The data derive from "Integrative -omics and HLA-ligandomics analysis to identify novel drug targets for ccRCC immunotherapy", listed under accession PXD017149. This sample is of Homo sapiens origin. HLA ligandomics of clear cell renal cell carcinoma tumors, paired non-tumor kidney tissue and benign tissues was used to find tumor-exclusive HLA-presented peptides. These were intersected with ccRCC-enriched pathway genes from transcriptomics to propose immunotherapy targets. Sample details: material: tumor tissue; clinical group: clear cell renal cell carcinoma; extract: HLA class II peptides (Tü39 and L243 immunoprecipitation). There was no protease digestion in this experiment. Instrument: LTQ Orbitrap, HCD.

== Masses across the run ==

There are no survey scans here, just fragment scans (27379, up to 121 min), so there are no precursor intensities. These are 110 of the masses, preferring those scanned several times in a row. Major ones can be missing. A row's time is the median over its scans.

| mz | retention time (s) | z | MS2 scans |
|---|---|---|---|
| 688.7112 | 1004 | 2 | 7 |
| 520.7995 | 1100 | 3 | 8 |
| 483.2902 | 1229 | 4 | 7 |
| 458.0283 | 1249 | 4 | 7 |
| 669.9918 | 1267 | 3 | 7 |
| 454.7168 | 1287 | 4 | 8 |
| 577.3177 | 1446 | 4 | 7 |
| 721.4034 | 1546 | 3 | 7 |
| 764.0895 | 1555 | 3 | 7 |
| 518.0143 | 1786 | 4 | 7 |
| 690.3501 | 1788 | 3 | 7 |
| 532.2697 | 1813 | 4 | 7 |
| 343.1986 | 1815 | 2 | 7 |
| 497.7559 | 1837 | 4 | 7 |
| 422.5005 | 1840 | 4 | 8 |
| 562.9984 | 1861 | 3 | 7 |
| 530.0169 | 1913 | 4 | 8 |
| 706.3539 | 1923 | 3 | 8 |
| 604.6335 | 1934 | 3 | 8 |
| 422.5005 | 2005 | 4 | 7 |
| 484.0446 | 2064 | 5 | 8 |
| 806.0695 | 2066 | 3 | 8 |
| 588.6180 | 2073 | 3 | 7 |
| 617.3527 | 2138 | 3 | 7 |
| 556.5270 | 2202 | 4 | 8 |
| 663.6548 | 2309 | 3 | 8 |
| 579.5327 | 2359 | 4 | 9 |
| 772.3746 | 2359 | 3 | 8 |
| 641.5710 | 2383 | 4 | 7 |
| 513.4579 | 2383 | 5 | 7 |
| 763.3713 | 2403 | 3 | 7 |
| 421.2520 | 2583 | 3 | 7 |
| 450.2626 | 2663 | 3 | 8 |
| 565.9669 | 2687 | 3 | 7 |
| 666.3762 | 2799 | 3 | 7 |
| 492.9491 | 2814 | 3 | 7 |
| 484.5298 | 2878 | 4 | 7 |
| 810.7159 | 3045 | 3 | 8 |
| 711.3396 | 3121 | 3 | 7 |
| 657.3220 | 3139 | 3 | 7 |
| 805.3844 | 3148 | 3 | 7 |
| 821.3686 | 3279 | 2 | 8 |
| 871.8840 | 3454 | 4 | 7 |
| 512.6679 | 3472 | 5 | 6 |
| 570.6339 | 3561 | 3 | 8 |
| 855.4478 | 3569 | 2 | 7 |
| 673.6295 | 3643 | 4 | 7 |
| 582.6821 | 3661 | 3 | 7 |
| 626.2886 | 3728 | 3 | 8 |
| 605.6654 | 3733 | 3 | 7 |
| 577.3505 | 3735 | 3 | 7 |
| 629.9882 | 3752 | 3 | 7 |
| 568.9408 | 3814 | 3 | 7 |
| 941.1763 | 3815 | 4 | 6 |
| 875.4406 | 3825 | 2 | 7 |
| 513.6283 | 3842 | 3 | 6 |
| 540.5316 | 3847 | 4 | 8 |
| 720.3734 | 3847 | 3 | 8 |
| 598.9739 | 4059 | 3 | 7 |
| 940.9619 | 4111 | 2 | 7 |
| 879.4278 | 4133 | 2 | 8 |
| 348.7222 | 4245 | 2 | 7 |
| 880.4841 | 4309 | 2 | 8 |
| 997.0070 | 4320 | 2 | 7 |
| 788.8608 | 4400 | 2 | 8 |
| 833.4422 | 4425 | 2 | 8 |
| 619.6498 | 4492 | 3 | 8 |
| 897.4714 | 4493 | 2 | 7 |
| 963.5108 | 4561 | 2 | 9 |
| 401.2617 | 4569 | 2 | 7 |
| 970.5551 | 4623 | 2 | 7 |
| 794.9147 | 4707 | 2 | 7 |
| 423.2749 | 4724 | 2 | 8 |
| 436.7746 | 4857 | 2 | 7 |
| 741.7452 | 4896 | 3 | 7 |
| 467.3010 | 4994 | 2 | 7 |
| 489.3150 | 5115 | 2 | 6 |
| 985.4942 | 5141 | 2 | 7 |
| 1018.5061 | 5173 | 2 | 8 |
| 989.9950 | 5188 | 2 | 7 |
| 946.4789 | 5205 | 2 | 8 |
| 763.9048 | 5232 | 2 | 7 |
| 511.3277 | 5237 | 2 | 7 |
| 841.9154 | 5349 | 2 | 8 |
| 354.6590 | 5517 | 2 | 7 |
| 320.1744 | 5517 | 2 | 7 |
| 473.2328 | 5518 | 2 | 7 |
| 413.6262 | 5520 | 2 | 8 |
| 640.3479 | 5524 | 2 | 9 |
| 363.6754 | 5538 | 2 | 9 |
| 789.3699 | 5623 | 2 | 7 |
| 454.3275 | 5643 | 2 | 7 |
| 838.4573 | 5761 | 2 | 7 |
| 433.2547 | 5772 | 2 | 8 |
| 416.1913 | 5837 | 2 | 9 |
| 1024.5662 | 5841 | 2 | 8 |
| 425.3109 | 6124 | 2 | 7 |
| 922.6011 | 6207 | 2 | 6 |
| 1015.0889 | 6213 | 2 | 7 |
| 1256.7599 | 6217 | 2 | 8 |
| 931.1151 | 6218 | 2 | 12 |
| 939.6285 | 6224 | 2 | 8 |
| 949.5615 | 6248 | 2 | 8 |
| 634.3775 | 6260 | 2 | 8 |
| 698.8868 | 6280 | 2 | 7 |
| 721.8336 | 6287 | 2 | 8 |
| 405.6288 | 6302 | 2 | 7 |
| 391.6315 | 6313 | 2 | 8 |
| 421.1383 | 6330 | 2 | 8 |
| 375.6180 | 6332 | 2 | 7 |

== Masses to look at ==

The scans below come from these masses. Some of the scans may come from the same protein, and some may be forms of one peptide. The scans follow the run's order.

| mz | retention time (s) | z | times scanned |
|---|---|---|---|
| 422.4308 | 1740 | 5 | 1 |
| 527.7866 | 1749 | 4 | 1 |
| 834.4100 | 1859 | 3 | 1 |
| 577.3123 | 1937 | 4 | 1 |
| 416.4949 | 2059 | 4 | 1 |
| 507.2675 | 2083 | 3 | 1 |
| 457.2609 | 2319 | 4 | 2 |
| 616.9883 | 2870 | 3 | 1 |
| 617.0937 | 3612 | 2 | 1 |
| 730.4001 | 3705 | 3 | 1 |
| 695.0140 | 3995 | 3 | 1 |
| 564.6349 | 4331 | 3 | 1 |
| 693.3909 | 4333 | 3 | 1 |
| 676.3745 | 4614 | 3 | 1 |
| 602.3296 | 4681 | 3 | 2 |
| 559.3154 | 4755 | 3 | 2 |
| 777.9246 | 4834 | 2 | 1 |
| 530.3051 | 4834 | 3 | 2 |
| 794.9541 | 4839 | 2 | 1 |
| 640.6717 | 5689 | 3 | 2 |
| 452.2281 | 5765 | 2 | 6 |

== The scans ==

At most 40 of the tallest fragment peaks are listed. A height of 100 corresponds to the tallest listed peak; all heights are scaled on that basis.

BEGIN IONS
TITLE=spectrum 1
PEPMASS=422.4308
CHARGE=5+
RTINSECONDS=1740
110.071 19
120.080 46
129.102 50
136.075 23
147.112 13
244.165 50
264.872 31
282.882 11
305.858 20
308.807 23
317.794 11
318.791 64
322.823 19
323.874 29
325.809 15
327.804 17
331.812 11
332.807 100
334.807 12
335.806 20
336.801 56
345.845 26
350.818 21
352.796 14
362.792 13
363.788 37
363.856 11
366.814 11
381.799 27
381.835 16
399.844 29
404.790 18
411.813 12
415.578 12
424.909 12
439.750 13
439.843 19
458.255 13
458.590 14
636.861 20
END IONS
Peak labels:
ion	m/z
y1 +K	147.112
y2 +P	244.165
b11++	636.861
b11+++	424.909
y1-H2O	129.102
immonium H	110.071
immonium F	120.080
Peptide: TKSHIEIIRGHAAFTSDPK (low, 60%); alternatively anything else (low, 40%)

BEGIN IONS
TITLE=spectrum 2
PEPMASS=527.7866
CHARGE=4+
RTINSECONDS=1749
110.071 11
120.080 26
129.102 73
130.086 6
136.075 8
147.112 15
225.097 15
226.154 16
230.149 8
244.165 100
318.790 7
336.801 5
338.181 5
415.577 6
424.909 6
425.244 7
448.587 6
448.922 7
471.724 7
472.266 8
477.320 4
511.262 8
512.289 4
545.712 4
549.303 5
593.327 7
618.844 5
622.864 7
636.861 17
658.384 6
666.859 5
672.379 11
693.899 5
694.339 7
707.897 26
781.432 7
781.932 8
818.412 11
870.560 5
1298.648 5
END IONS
Peak labels:
ion	m/z
y1 +K	147.112
y2 +P	244.165
y6	694.339
b2 +TK	230.149
b11++	636.861
b11+++	424.909
b12++ +A	672.379
b12+++	448.587
b13++ +A	707.897
b13+++	472.266
b14++ +F	781.432
y1-H2O	129.102
y1-NH3	130.086
y2-H2O	226.154
int SH	225.097
int SHI	338.181
immonium H	110.071
immonium F	120.080
b11+++ M+1	425.244
b12+++ M+1	448.922
b14++ M+1	781.932
Peptide: TKSHIEIIRGHAAFTSDPK (fairly high, 90%)

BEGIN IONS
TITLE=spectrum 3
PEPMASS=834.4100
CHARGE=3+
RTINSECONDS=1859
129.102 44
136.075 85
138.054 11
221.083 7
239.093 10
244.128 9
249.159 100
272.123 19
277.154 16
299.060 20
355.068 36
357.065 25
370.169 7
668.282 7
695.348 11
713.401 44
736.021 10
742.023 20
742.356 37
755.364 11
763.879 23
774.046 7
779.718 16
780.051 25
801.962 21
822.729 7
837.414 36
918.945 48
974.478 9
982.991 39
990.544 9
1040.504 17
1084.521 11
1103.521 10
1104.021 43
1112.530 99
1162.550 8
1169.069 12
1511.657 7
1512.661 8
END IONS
Peak labels: nothing assigned
Peptide: no reliable match

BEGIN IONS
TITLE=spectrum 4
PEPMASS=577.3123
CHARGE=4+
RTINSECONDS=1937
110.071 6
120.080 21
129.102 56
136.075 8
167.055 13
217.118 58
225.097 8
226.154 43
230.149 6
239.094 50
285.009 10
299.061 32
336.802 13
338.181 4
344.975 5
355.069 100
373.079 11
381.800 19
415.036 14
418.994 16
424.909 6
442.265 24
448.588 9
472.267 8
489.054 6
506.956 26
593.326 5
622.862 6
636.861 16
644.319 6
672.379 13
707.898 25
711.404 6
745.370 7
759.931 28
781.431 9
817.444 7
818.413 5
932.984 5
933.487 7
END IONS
Relative to scan 2, this peptide measures about 198.10 Da heavier. Shared peaks include scan 2's b2, b11++, b11+++, b12++, b12+++, b13++, b13+++ and b14++. Moved by the same mass: that scan's y2 to 442.265 (y4 here).
Peak labels:
ion	m/z
y2 +PT	217.118
y4 +PK	442.265
y6 +SD	644.319
y7 +T	745.370
b2 +TK	230.149
b11++	636.861
b11+++	424.909
b12++ +A	672.379
b12+++	448.588
b13++ +A	707.898
b13+++	472.267
b14++ +F	781.431
b17++ +TSD	932.984
int SHI	338.181
immonium H	110.071
immonium F	120.080
b17++ M+1	933.487
Peptide: TKSHIEIIRGHAAFTSDPKPT (fairly high, 90%)

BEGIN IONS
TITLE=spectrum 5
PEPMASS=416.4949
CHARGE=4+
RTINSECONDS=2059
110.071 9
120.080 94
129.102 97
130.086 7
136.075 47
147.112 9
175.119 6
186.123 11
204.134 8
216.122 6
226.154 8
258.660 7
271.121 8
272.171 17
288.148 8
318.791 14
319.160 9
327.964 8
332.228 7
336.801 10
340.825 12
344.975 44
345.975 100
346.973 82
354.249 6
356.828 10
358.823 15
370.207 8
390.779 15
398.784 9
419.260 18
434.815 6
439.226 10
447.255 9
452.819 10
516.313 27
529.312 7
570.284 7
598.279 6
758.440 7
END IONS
Peak labels:
ion	m/z
y1 +K	147.112
y3 +GK	332.228
y4 +S	419.260
y5 +P	516.313
y5++	258.660
y7 +EL	758.440
b5	529.312
y1-H2O	129.102
y1-NH3	130.086
int PSGK	370.207
immonium F	120.080
Peptide: FPKGVFTKELPSGKK (fairly high, 90%)

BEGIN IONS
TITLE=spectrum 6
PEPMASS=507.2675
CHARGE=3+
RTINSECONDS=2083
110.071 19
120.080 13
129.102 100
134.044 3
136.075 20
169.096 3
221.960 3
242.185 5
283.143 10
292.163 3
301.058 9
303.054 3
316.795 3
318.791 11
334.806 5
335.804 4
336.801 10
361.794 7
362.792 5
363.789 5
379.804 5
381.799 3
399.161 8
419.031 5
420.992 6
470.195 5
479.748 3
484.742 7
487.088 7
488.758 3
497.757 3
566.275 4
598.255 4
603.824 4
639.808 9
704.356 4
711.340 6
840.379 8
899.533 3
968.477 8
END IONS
Peak labels:
ion	m/z
y1 +D	134.044
y4 +HGA	399.161
y5 +A	470.195
y6 +Q	598.255
y7 +L	711.340
y8 +E	840.379
y9 +K	968.477
y9++	484.742
y10++ +Y	566.275
y11++ +F	639.808
b2 +LK	242.185
immonium H	110.071
immonium F	120.080
immonium Y	136.075
Peptide: LKFYKELQAHGAD (high, 99%)

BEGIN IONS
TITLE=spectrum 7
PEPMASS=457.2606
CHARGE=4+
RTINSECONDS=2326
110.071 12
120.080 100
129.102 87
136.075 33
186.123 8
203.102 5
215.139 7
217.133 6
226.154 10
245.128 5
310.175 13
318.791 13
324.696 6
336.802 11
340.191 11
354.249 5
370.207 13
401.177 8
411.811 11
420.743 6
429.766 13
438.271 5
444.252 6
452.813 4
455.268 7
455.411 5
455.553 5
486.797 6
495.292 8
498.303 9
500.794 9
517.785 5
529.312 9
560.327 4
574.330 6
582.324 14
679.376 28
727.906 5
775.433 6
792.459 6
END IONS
Compared with scan 5, this peptide measures about 163.06 Da heavier. The peaks in common include scan 5's b5. Moved by the same mass, divided by the ion's charge: that scan's y1 to 310.175 (y2 here), y3 to 495.292 (y4 here), y4 to 582.324 (y5 here), y5 to 679.376 (y6 here), y5++ to 340.191 (y6++ here).
Peak labels:
ion	m/z
y2 +KY	310.175
y3 +K	438.271
y4 +G	495.292
y5 +S	582.324
y6 +P	679.376
y6++	340.191
y7 +L	792.459
y15+++	560.327
b2 +FP	245.128
b5 +KGV	529.312
b9++	517.785
b10++ +L	574.330
y7-NH3	775.433
a2	217.133
int KG	186.123
int PK	226.154
int PSGK	370.207
int PSGKK	498.303
immonium F	120.080
immonium Y	136.075
Peptide: FPKGVFTKELPSGKKY (high, 99%)

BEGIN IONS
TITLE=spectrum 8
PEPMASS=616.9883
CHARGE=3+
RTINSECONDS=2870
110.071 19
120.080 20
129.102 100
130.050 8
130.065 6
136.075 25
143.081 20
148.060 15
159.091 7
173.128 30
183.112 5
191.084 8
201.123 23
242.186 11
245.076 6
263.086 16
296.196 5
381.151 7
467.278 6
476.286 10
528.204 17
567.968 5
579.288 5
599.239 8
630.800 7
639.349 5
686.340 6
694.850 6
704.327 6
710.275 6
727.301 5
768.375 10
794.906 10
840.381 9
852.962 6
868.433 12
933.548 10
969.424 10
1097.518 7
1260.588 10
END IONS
Peak labels:
ion	m/z
y1 +E	148.060
y2 +D	263.086
y5 +HGA	528.204
y6 +A	599.239
y7 +Q	727.301
y8 +L	840.381
y9 +E	969.424
y10 +K	1097.518
y11 +Y	1260.588
y11++	630.800
y12++ +F	704.327
y13++ +K	768.375
y15++ +SL	868.433
y15+++	579.288
b2 +IS	201.123
y1-H2O	130.050
y2-H2O	245.076
y7-NH3	710.275
b2-H2O	183.112
b3-H2O	296.196
a2	173.128
int LK	242.186
int HGAD	381.151
int SLKF	476.286
immonium H	110.071
immonium F	120.080
immonium Y	136.075
Peptide: ISLKFYKELQAHGADE (high, 99%)

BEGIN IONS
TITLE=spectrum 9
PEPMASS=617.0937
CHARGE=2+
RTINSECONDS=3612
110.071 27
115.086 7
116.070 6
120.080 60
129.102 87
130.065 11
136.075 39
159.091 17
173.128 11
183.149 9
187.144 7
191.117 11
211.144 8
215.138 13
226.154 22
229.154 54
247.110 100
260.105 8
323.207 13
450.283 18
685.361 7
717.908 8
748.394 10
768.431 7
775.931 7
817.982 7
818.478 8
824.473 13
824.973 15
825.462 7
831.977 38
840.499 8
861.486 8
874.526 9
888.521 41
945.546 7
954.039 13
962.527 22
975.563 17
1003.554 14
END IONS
Peak labels: nothing assigned
Peptide: unidentified

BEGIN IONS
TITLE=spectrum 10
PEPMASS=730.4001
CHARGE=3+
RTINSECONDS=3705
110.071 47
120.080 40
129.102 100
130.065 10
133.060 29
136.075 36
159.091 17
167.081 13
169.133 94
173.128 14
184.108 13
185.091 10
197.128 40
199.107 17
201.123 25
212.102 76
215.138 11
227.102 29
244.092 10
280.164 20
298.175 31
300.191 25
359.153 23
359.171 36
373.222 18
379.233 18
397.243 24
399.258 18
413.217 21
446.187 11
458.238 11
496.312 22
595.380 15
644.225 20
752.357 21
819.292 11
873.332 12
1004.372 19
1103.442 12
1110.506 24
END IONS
Peak labels:
ion	m/z
y1 +N	133.060
y3 +PE	359.153
y4 +S	446.187
y9	1110.506
b2 +PV	197.128
b3 +T	298.175
b4 +V	397.243
b5 +V	496.312
b6 +V	595.380
y2-H2O	244.092
b3-H2O	280.164
b4-H2O	379.233
a2	169.133
int SP-H2O	167.081
int VT-CO	173.128
int SP	185.091
int PE-CO	199.107
int VT	201.123
int PE	227.102
int VTV	300.191
int PFK	373.222
int VTVV	399.258
int PFKYES	752.357
immonium F	120.080
immonium Y	136.075
Peptide: PVTVVVLKATAPFKYESPEN (fairly high, 90%)

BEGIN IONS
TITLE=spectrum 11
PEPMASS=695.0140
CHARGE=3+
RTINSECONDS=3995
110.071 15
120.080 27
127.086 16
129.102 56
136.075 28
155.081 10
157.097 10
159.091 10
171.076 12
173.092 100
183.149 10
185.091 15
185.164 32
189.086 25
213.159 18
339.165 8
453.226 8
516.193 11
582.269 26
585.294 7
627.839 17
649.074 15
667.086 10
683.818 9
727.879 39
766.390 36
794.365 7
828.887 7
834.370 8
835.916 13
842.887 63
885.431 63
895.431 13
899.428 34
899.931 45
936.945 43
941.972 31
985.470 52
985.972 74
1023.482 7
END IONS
Peak labels:
ion	m/z
y2 +PG	173.092
y12++	727.879
y14++ +TD	835.916
y16++ +SD	936.945
y17++ +P	985.470
b15++	899.428
y2-H2O	155.081
a2	183.149
int PSDTD	516.193
int YRDF	582.269
immonium F	120.080
immonium Y	136.075
b15++ M+1	899.931
y17++ M+1	985.972
Peptide: IPSDTDFRIYRDFGNIPG (fairly high, 90%)

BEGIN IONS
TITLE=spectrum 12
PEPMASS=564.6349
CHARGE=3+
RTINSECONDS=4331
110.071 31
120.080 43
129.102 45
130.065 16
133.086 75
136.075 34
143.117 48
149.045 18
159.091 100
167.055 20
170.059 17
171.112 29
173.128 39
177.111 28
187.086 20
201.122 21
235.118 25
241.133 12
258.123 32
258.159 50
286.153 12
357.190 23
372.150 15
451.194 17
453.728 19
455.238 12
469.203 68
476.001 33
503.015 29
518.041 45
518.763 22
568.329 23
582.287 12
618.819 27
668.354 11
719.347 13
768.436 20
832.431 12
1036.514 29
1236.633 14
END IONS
Peak labels:
ion	m/z
y3 +HSE	372.150
y4 +P	469.203
y5 +I	582.287
y6 +H	719.347
y7 +L	832.431
y9 +GF	1036.514
y9++	518.763
y11 +TV	1236.633
y11++	618.819
y12++ +V	668.354
b2 +VA	171.112
b3 +W	357.190
y4-H2O	451.194
a2	143.117
int VT-CO	173.128
int VT	201.122
int PH	235.118
int AW	258.123
int WV-CO	258.159
int WV	286.153
int GFLH	455.238
immonium H	110.071
immonium F	120.080
immonium W	159.091
Peptide: VAWVTVGFLHIPHSE (high, 99%)

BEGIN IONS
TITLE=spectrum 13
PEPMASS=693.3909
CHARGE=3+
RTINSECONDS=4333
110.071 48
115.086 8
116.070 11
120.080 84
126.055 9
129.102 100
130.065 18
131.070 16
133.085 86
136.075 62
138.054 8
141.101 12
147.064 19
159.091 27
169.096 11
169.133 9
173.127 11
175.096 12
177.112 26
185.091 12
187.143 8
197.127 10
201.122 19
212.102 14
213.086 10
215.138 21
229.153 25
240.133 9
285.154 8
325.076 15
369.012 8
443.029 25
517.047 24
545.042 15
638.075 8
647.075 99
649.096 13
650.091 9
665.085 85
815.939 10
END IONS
Peak labels: nothing assigned
Peptide: none found

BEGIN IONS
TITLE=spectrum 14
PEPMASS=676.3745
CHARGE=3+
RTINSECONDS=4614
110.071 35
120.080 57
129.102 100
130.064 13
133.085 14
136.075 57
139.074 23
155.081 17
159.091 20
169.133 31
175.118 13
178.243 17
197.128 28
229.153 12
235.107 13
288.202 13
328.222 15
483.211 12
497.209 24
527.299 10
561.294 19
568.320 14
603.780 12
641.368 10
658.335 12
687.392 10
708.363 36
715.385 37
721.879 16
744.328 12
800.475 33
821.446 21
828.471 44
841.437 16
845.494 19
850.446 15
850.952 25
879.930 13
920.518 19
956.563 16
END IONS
Peak labels:
ion	m/z
y3 +PVL	328.222
b6	568.320
b7 +F	715.385
b8 +L	828.471
b9 +K	956.563
b13++	721.879
b15++ +KE	850.446
b10-NH3++	527.299
b15-H2O++	841.437
a7	687.392
a8	800.475
immonium F	120.080
immonium W	159.091
b15++ M+1	850.952
Peptide: (ac)-AARVGAFLKNAWDKEPVL (fairly high, 90%)

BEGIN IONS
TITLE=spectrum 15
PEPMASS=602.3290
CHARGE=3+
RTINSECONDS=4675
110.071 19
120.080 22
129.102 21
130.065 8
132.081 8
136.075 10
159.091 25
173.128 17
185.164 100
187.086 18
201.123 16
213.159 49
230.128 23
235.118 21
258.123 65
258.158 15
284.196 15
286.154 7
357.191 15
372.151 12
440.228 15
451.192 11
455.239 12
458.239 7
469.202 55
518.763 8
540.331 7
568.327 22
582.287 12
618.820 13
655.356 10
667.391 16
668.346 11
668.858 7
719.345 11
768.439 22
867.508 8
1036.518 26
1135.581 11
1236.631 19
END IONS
Against scan 12, the neutral mass is about 113.08 Da heavier. Shared peaks include that scan's y3, y4, y5, y6, y9, y9++, y11 and y11++. Shifted by that mass: that scan's b2 to 284.196 (b3 here).
Peak labels:
ion	m/z
y3 +HSE	372.151
y4 +P	469.202
y5 +I	582.287
y6 +H	719.345
y9 +GFL	1036.518
y9++	518.763
y10 +V	1135.581
y11 +T	1236.631
y11++	618.820
b2 +LV	213.159
b3 +A	284.196
y4-H2O	451.192
a2	185.164
int VT-CO	173.128
int VT	201.123
int AW-CO	230.128
int PH	235.118
int AW	258.123
int WV-CO	258.158
int WV	286.154
int VAW	357.191
int GFLH	455.239
int AWVT	458.239
immonium H	110.071
immonium F	120.080
immonium W	159.091
Peptide: LVAWVTVGFLHIPHSE (high, 99%)

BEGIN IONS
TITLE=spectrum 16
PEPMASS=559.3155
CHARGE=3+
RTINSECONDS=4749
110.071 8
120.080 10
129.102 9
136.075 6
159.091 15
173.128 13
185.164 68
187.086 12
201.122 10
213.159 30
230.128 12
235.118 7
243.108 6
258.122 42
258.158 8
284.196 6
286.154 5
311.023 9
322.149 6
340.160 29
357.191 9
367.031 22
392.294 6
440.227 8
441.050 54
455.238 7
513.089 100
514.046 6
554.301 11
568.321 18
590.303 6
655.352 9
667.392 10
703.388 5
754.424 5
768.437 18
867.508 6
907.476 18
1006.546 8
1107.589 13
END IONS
Compared with scan 15, the neutral mass is about 129.04 Da lighter. Shared peaks include that scan's b2 and b3. Shifted by that mass: that scan's y3 to 243.108 (y2 here), y4 to 340.160 (y3 here), y6 to 590.303 (y5 here), y9 to 907.476 (y8 here), y10 to 1006.546 (y9 here).
Peak labels:
ion	m/z
y2 +HS	243.108
y3 +P	340.160
y5 +HI	590.303
y6 +L	703.388
y8 +GF	907.476
y9 +V	1006.546
y10 +T	1107.589
y10++	554.301
b2 +LV	213.159
b3 +A	284.196
y3-H2O	322.149
a2	185.164
int VAW	357.191
int GFLH	455.238
immonium H	110.071
immonium F	120.080
immonium W	159.091
Peptide: LVAWVTVGFLHIPHS (high, 99%)

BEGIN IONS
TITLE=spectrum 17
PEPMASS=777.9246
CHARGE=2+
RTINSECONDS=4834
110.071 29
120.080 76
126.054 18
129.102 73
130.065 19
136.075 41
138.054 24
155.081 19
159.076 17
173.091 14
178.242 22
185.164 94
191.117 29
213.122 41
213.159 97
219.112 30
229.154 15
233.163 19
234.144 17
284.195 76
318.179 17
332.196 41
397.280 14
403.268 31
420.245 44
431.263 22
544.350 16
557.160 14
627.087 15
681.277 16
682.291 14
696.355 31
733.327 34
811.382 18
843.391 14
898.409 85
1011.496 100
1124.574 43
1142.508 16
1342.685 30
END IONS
Peak labels:
ion	m/z
y2 +SK	234.144
y4 +SV	420.245
y6 +FE	696.355
y7 +D	811.382
y8 +S	898.409
y9 +I	1011.496
y10 +I	1124.574
y12 +AF	1342.685
b2 +LV	213.159
b3 +A	284.195
b4 +F	431.263
b5 +I	544.350
y1-H2O	129.102
a2	185.164
a4	403.268
int AF-CO	191.117
int AF	219.112
int VAF	318.179
int AFI	332.196
immonium F	120.080
Peptide: LVAFIISDFESVSK (high, 99%)

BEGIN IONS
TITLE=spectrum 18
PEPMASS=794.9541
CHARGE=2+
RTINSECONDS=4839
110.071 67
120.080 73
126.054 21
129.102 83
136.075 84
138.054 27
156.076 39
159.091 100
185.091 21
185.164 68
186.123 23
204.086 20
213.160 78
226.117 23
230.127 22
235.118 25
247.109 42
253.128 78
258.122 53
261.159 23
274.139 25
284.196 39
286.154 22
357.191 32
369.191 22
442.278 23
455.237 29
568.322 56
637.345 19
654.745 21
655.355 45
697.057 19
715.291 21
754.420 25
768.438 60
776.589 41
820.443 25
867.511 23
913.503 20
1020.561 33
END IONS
Compared with scan 16, the neutral mass is about 87.03 Da lighter. Shared peaks include scan 16's b2 and b3. Shifted by that mass: that scan's y2 to 156.076 (y1 here), y3 to 253.128 (y2 here), y8 to 820.443 (y7 here), y10 to 1020.561 (y9 here).
Peak labels:
ion	m/z
y1 +H	156.076
y2 +P	253.128
y7	820.443
y9 +TV	1020.561
b2 +LV	213.160
b3 +A	284.196
y2-H2O	235.118
a2	185.164
int VAW	357.191
int GFLH	455.237
immonium H	110.071
immonium F	120.080
immonium W	159.091
Peptide: LVAWVTVGFLHIPH (fairly high, 90%)

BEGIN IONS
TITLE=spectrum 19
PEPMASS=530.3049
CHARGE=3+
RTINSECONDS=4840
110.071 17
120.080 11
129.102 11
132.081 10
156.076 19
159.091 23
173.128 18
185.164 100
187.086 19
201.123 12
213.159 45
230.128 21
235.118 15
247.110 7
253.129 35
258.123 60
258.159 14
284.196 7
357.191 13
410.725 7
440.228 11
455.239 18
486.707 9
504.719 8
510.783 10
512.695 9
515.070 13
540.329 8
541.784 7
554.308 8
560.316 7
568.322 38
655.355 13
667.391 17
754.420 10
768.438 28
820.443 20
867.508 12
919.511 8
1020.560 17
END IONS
The same neutral mass as scan 18, in a different charge state and at about the same time. Shared peaks include that scan's b2, b3, y1, y2, y7 and y9.
Peak labels:
ion	m/z
y1 +H	156.076
y2 +P	253.129
y7	820.443
y7++	410.725
y8 +V	919.511
y9 +T	1020.560
y9++	510.783
y10++ +V	560.316
b2 +LV	213.159
b3 +A	284.196
y2-H2O	235.118
a2	185.164
int VT-CO	173.128
int VT	201.123
int AW-CO	230.128
int AW	258.123
int VAW	357.191
int GFLH	455.239
immonium H	110.071
immonium F	120.080
immonium W	159.091
Peptide: LVAWVTVGFLHIPH (high, 99%)

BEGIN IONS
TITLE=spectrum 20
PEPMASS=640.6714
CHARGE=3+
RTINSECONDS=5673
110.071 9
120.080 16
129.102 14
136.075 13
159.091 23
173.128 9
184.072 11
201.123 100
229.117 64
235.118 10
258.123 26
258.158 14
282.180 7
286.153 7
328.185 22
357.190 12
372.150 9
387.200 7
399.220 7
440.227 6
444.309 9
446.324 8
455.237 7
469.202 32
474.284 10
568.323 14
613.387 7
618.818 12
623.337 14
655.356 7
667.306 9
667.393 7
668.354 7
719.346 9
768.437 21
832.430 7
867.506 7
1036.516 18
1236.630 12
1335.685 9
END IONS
Compared with scan 15, the neutral mass is about 115.03 Da heavier. Shared peaks include that scan's y3, y4, y6, y9, y11 and y11++. Shifted by that mass: scan 15's b2 to 328.185 (b3 here), b3 to 399.220 (b4 here).
Peak labels:
ion	m/z
y3 +HSE	372.150
y4 +P	469.202
y6 +HI	719.346
y7 +L	832.430
y9 +GF	1036.516
y11 +TV	1236.630
y11++	618.818
y12++ +V	668.354
b2 +DL	229.117
b3 +V	328.185
b4 +A	399.220
a2	201.123
int PH	235.118
int AW	258.123
int WV-CO	258.158
int WV	286.153
int VAW	357.190
int WVT	387.200
int GFLH	455.237
immonium H	110.071
immonium F	120.080
immonium W	159.091
Peptide: DLVAWVTVGFLHIPHSE (high, 99%)

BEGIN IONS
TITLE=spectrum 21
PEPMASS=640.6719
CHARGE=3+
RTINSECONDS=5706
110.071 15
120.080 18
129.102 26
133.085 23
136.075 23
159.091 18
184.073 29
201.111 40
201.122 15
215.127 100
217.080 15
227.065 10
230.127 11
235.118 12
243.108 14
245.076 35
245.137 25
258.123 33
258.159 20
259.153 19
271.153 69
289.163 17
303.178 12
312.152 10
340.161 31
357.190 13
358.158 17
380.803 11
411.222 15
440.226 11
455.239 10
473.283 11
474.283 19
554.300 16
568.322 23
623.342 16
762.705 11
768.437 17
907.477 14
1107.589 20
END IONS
Against scan 16, the neutral mass is about 244.07 Da heavier. Shared peaks include scan 16's y2, y3, y8, y10 and y10++.
Peak labels:
ion	m/z
y2 +HS	243.108
y3 +P	340.161
y8	907.477
y10 +TV	1107.589
y10++	554.300
b2 +ED	245.076
b3 +L	358.158
b2-H2O	227.065
a2	217.080
int VAW	357.190
int GFLH	455.239
immonium H	110.071
immonium F	120.080
immonium W	159.091
Peptide: EDLVAWVTVGFLHIPHS (fairly high, 90%)

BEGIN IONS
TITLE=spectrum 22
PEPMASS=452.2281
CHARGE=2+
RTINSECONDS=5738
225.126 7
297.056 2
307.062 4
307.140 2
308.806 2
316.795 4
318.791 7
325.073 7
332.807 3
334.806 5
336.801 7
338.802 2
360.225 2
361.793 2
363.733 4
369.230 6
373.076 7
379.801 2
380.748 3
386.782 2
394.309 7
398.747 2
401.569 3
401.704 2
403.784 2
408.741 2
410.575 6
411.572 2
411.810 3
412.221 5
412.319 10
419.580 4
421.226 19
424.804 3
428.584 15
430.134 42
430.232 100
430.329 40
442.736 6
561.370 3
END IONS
Peak labels: nothing assigned
Peptide: unidentified

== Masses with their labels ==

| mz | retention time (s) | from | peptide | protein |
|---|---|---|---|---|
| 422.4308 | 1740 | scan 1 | TKSHIEIIRGHAAFTSDPK (uncertain) | GSR, if the peptide is right |
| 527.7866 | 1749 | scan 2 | TKSHIEIIRGHAAFTSDPK | GSR |
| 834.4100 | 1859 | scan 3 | unknown | - |
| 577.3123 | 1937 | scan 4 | TKSHIEIIRGHAAFTSDPKPT | GSR |
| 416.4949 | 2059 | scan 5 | FPKGVFTKELPSGKK | PRDX6 |
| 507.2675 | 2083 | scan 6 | LKFYKELQAHGAD | ARPC2 |
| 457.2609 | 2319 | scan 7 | FPKGVFTKELPSGKKY | PRDX6 |
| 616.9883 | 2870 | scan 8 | ISLKFYKELQAHGADE | ARPC2 |
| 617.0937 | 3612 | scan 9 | unknown | - |
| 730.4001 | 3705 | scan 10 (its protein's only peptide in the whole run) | PVTVVVLKATAPFKYESPEN | MNDA (rests on one peptide) |
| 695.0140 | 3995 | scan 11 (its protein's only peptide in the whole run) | IPSDTDFRIYRDFGNIPG | ERMP1 (rests on one peptide) |
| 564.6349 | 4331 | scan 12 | VAWVTVGFLHIPHSE | AOC1 |
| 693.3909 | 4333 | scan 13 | unknown | - |
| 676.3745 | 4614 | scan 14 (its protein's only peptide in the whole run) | (ac)-AARVGAFLKNAWDKEPVL | NDUFA3 (rests on one peptide) |
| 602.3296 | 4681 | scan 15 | LVAWVTVGFLHIPHSE | AOC1 |
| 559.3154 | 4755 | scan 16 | LVAWVTVGFLHIPHS | AOC1 |
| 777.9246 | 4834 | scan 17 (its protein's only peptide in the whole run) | LVAFIISDFESVSK | ERAP1 (rests on one peptide) |
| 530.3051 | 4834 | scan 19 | LVAWVTVGFLHIPH | AOC1 |
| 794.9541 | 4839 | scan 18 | LVAWVTVGFLHIPH | AOC1 |
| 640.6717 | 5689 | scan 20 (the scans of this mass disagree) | DLVAWVTVGFLHIPHSE | AOC1 |
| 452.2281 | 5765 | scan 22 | unknown | - |

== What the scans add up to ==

- Scans 2 and 4: 2 peptides of Glutathione reductase, mitochondrial (GSR, P00390). These scans cover residues 163-183 of its 522 residues. Scan 1 may belong here too.
- Scans 5 and 7: 2 peptides of Peroxiredoxin-6 (PRDX6, P30041). These scans cover residues 202-217 of its 224 residues.
- Scans 6 and 8: 2 peptides of Actin-related protein 2/3 complex subunit 2 (ARPC2, O15144). These scans cover residues 59-74 of its 300 residues.
- Scans 12, 15, 16, 18, 19, 20 and 21: 6 peptides of Diamine oxidase [copper-containing] (AOC1, P19801). These scans cover residues 663-680 of its 751 residues.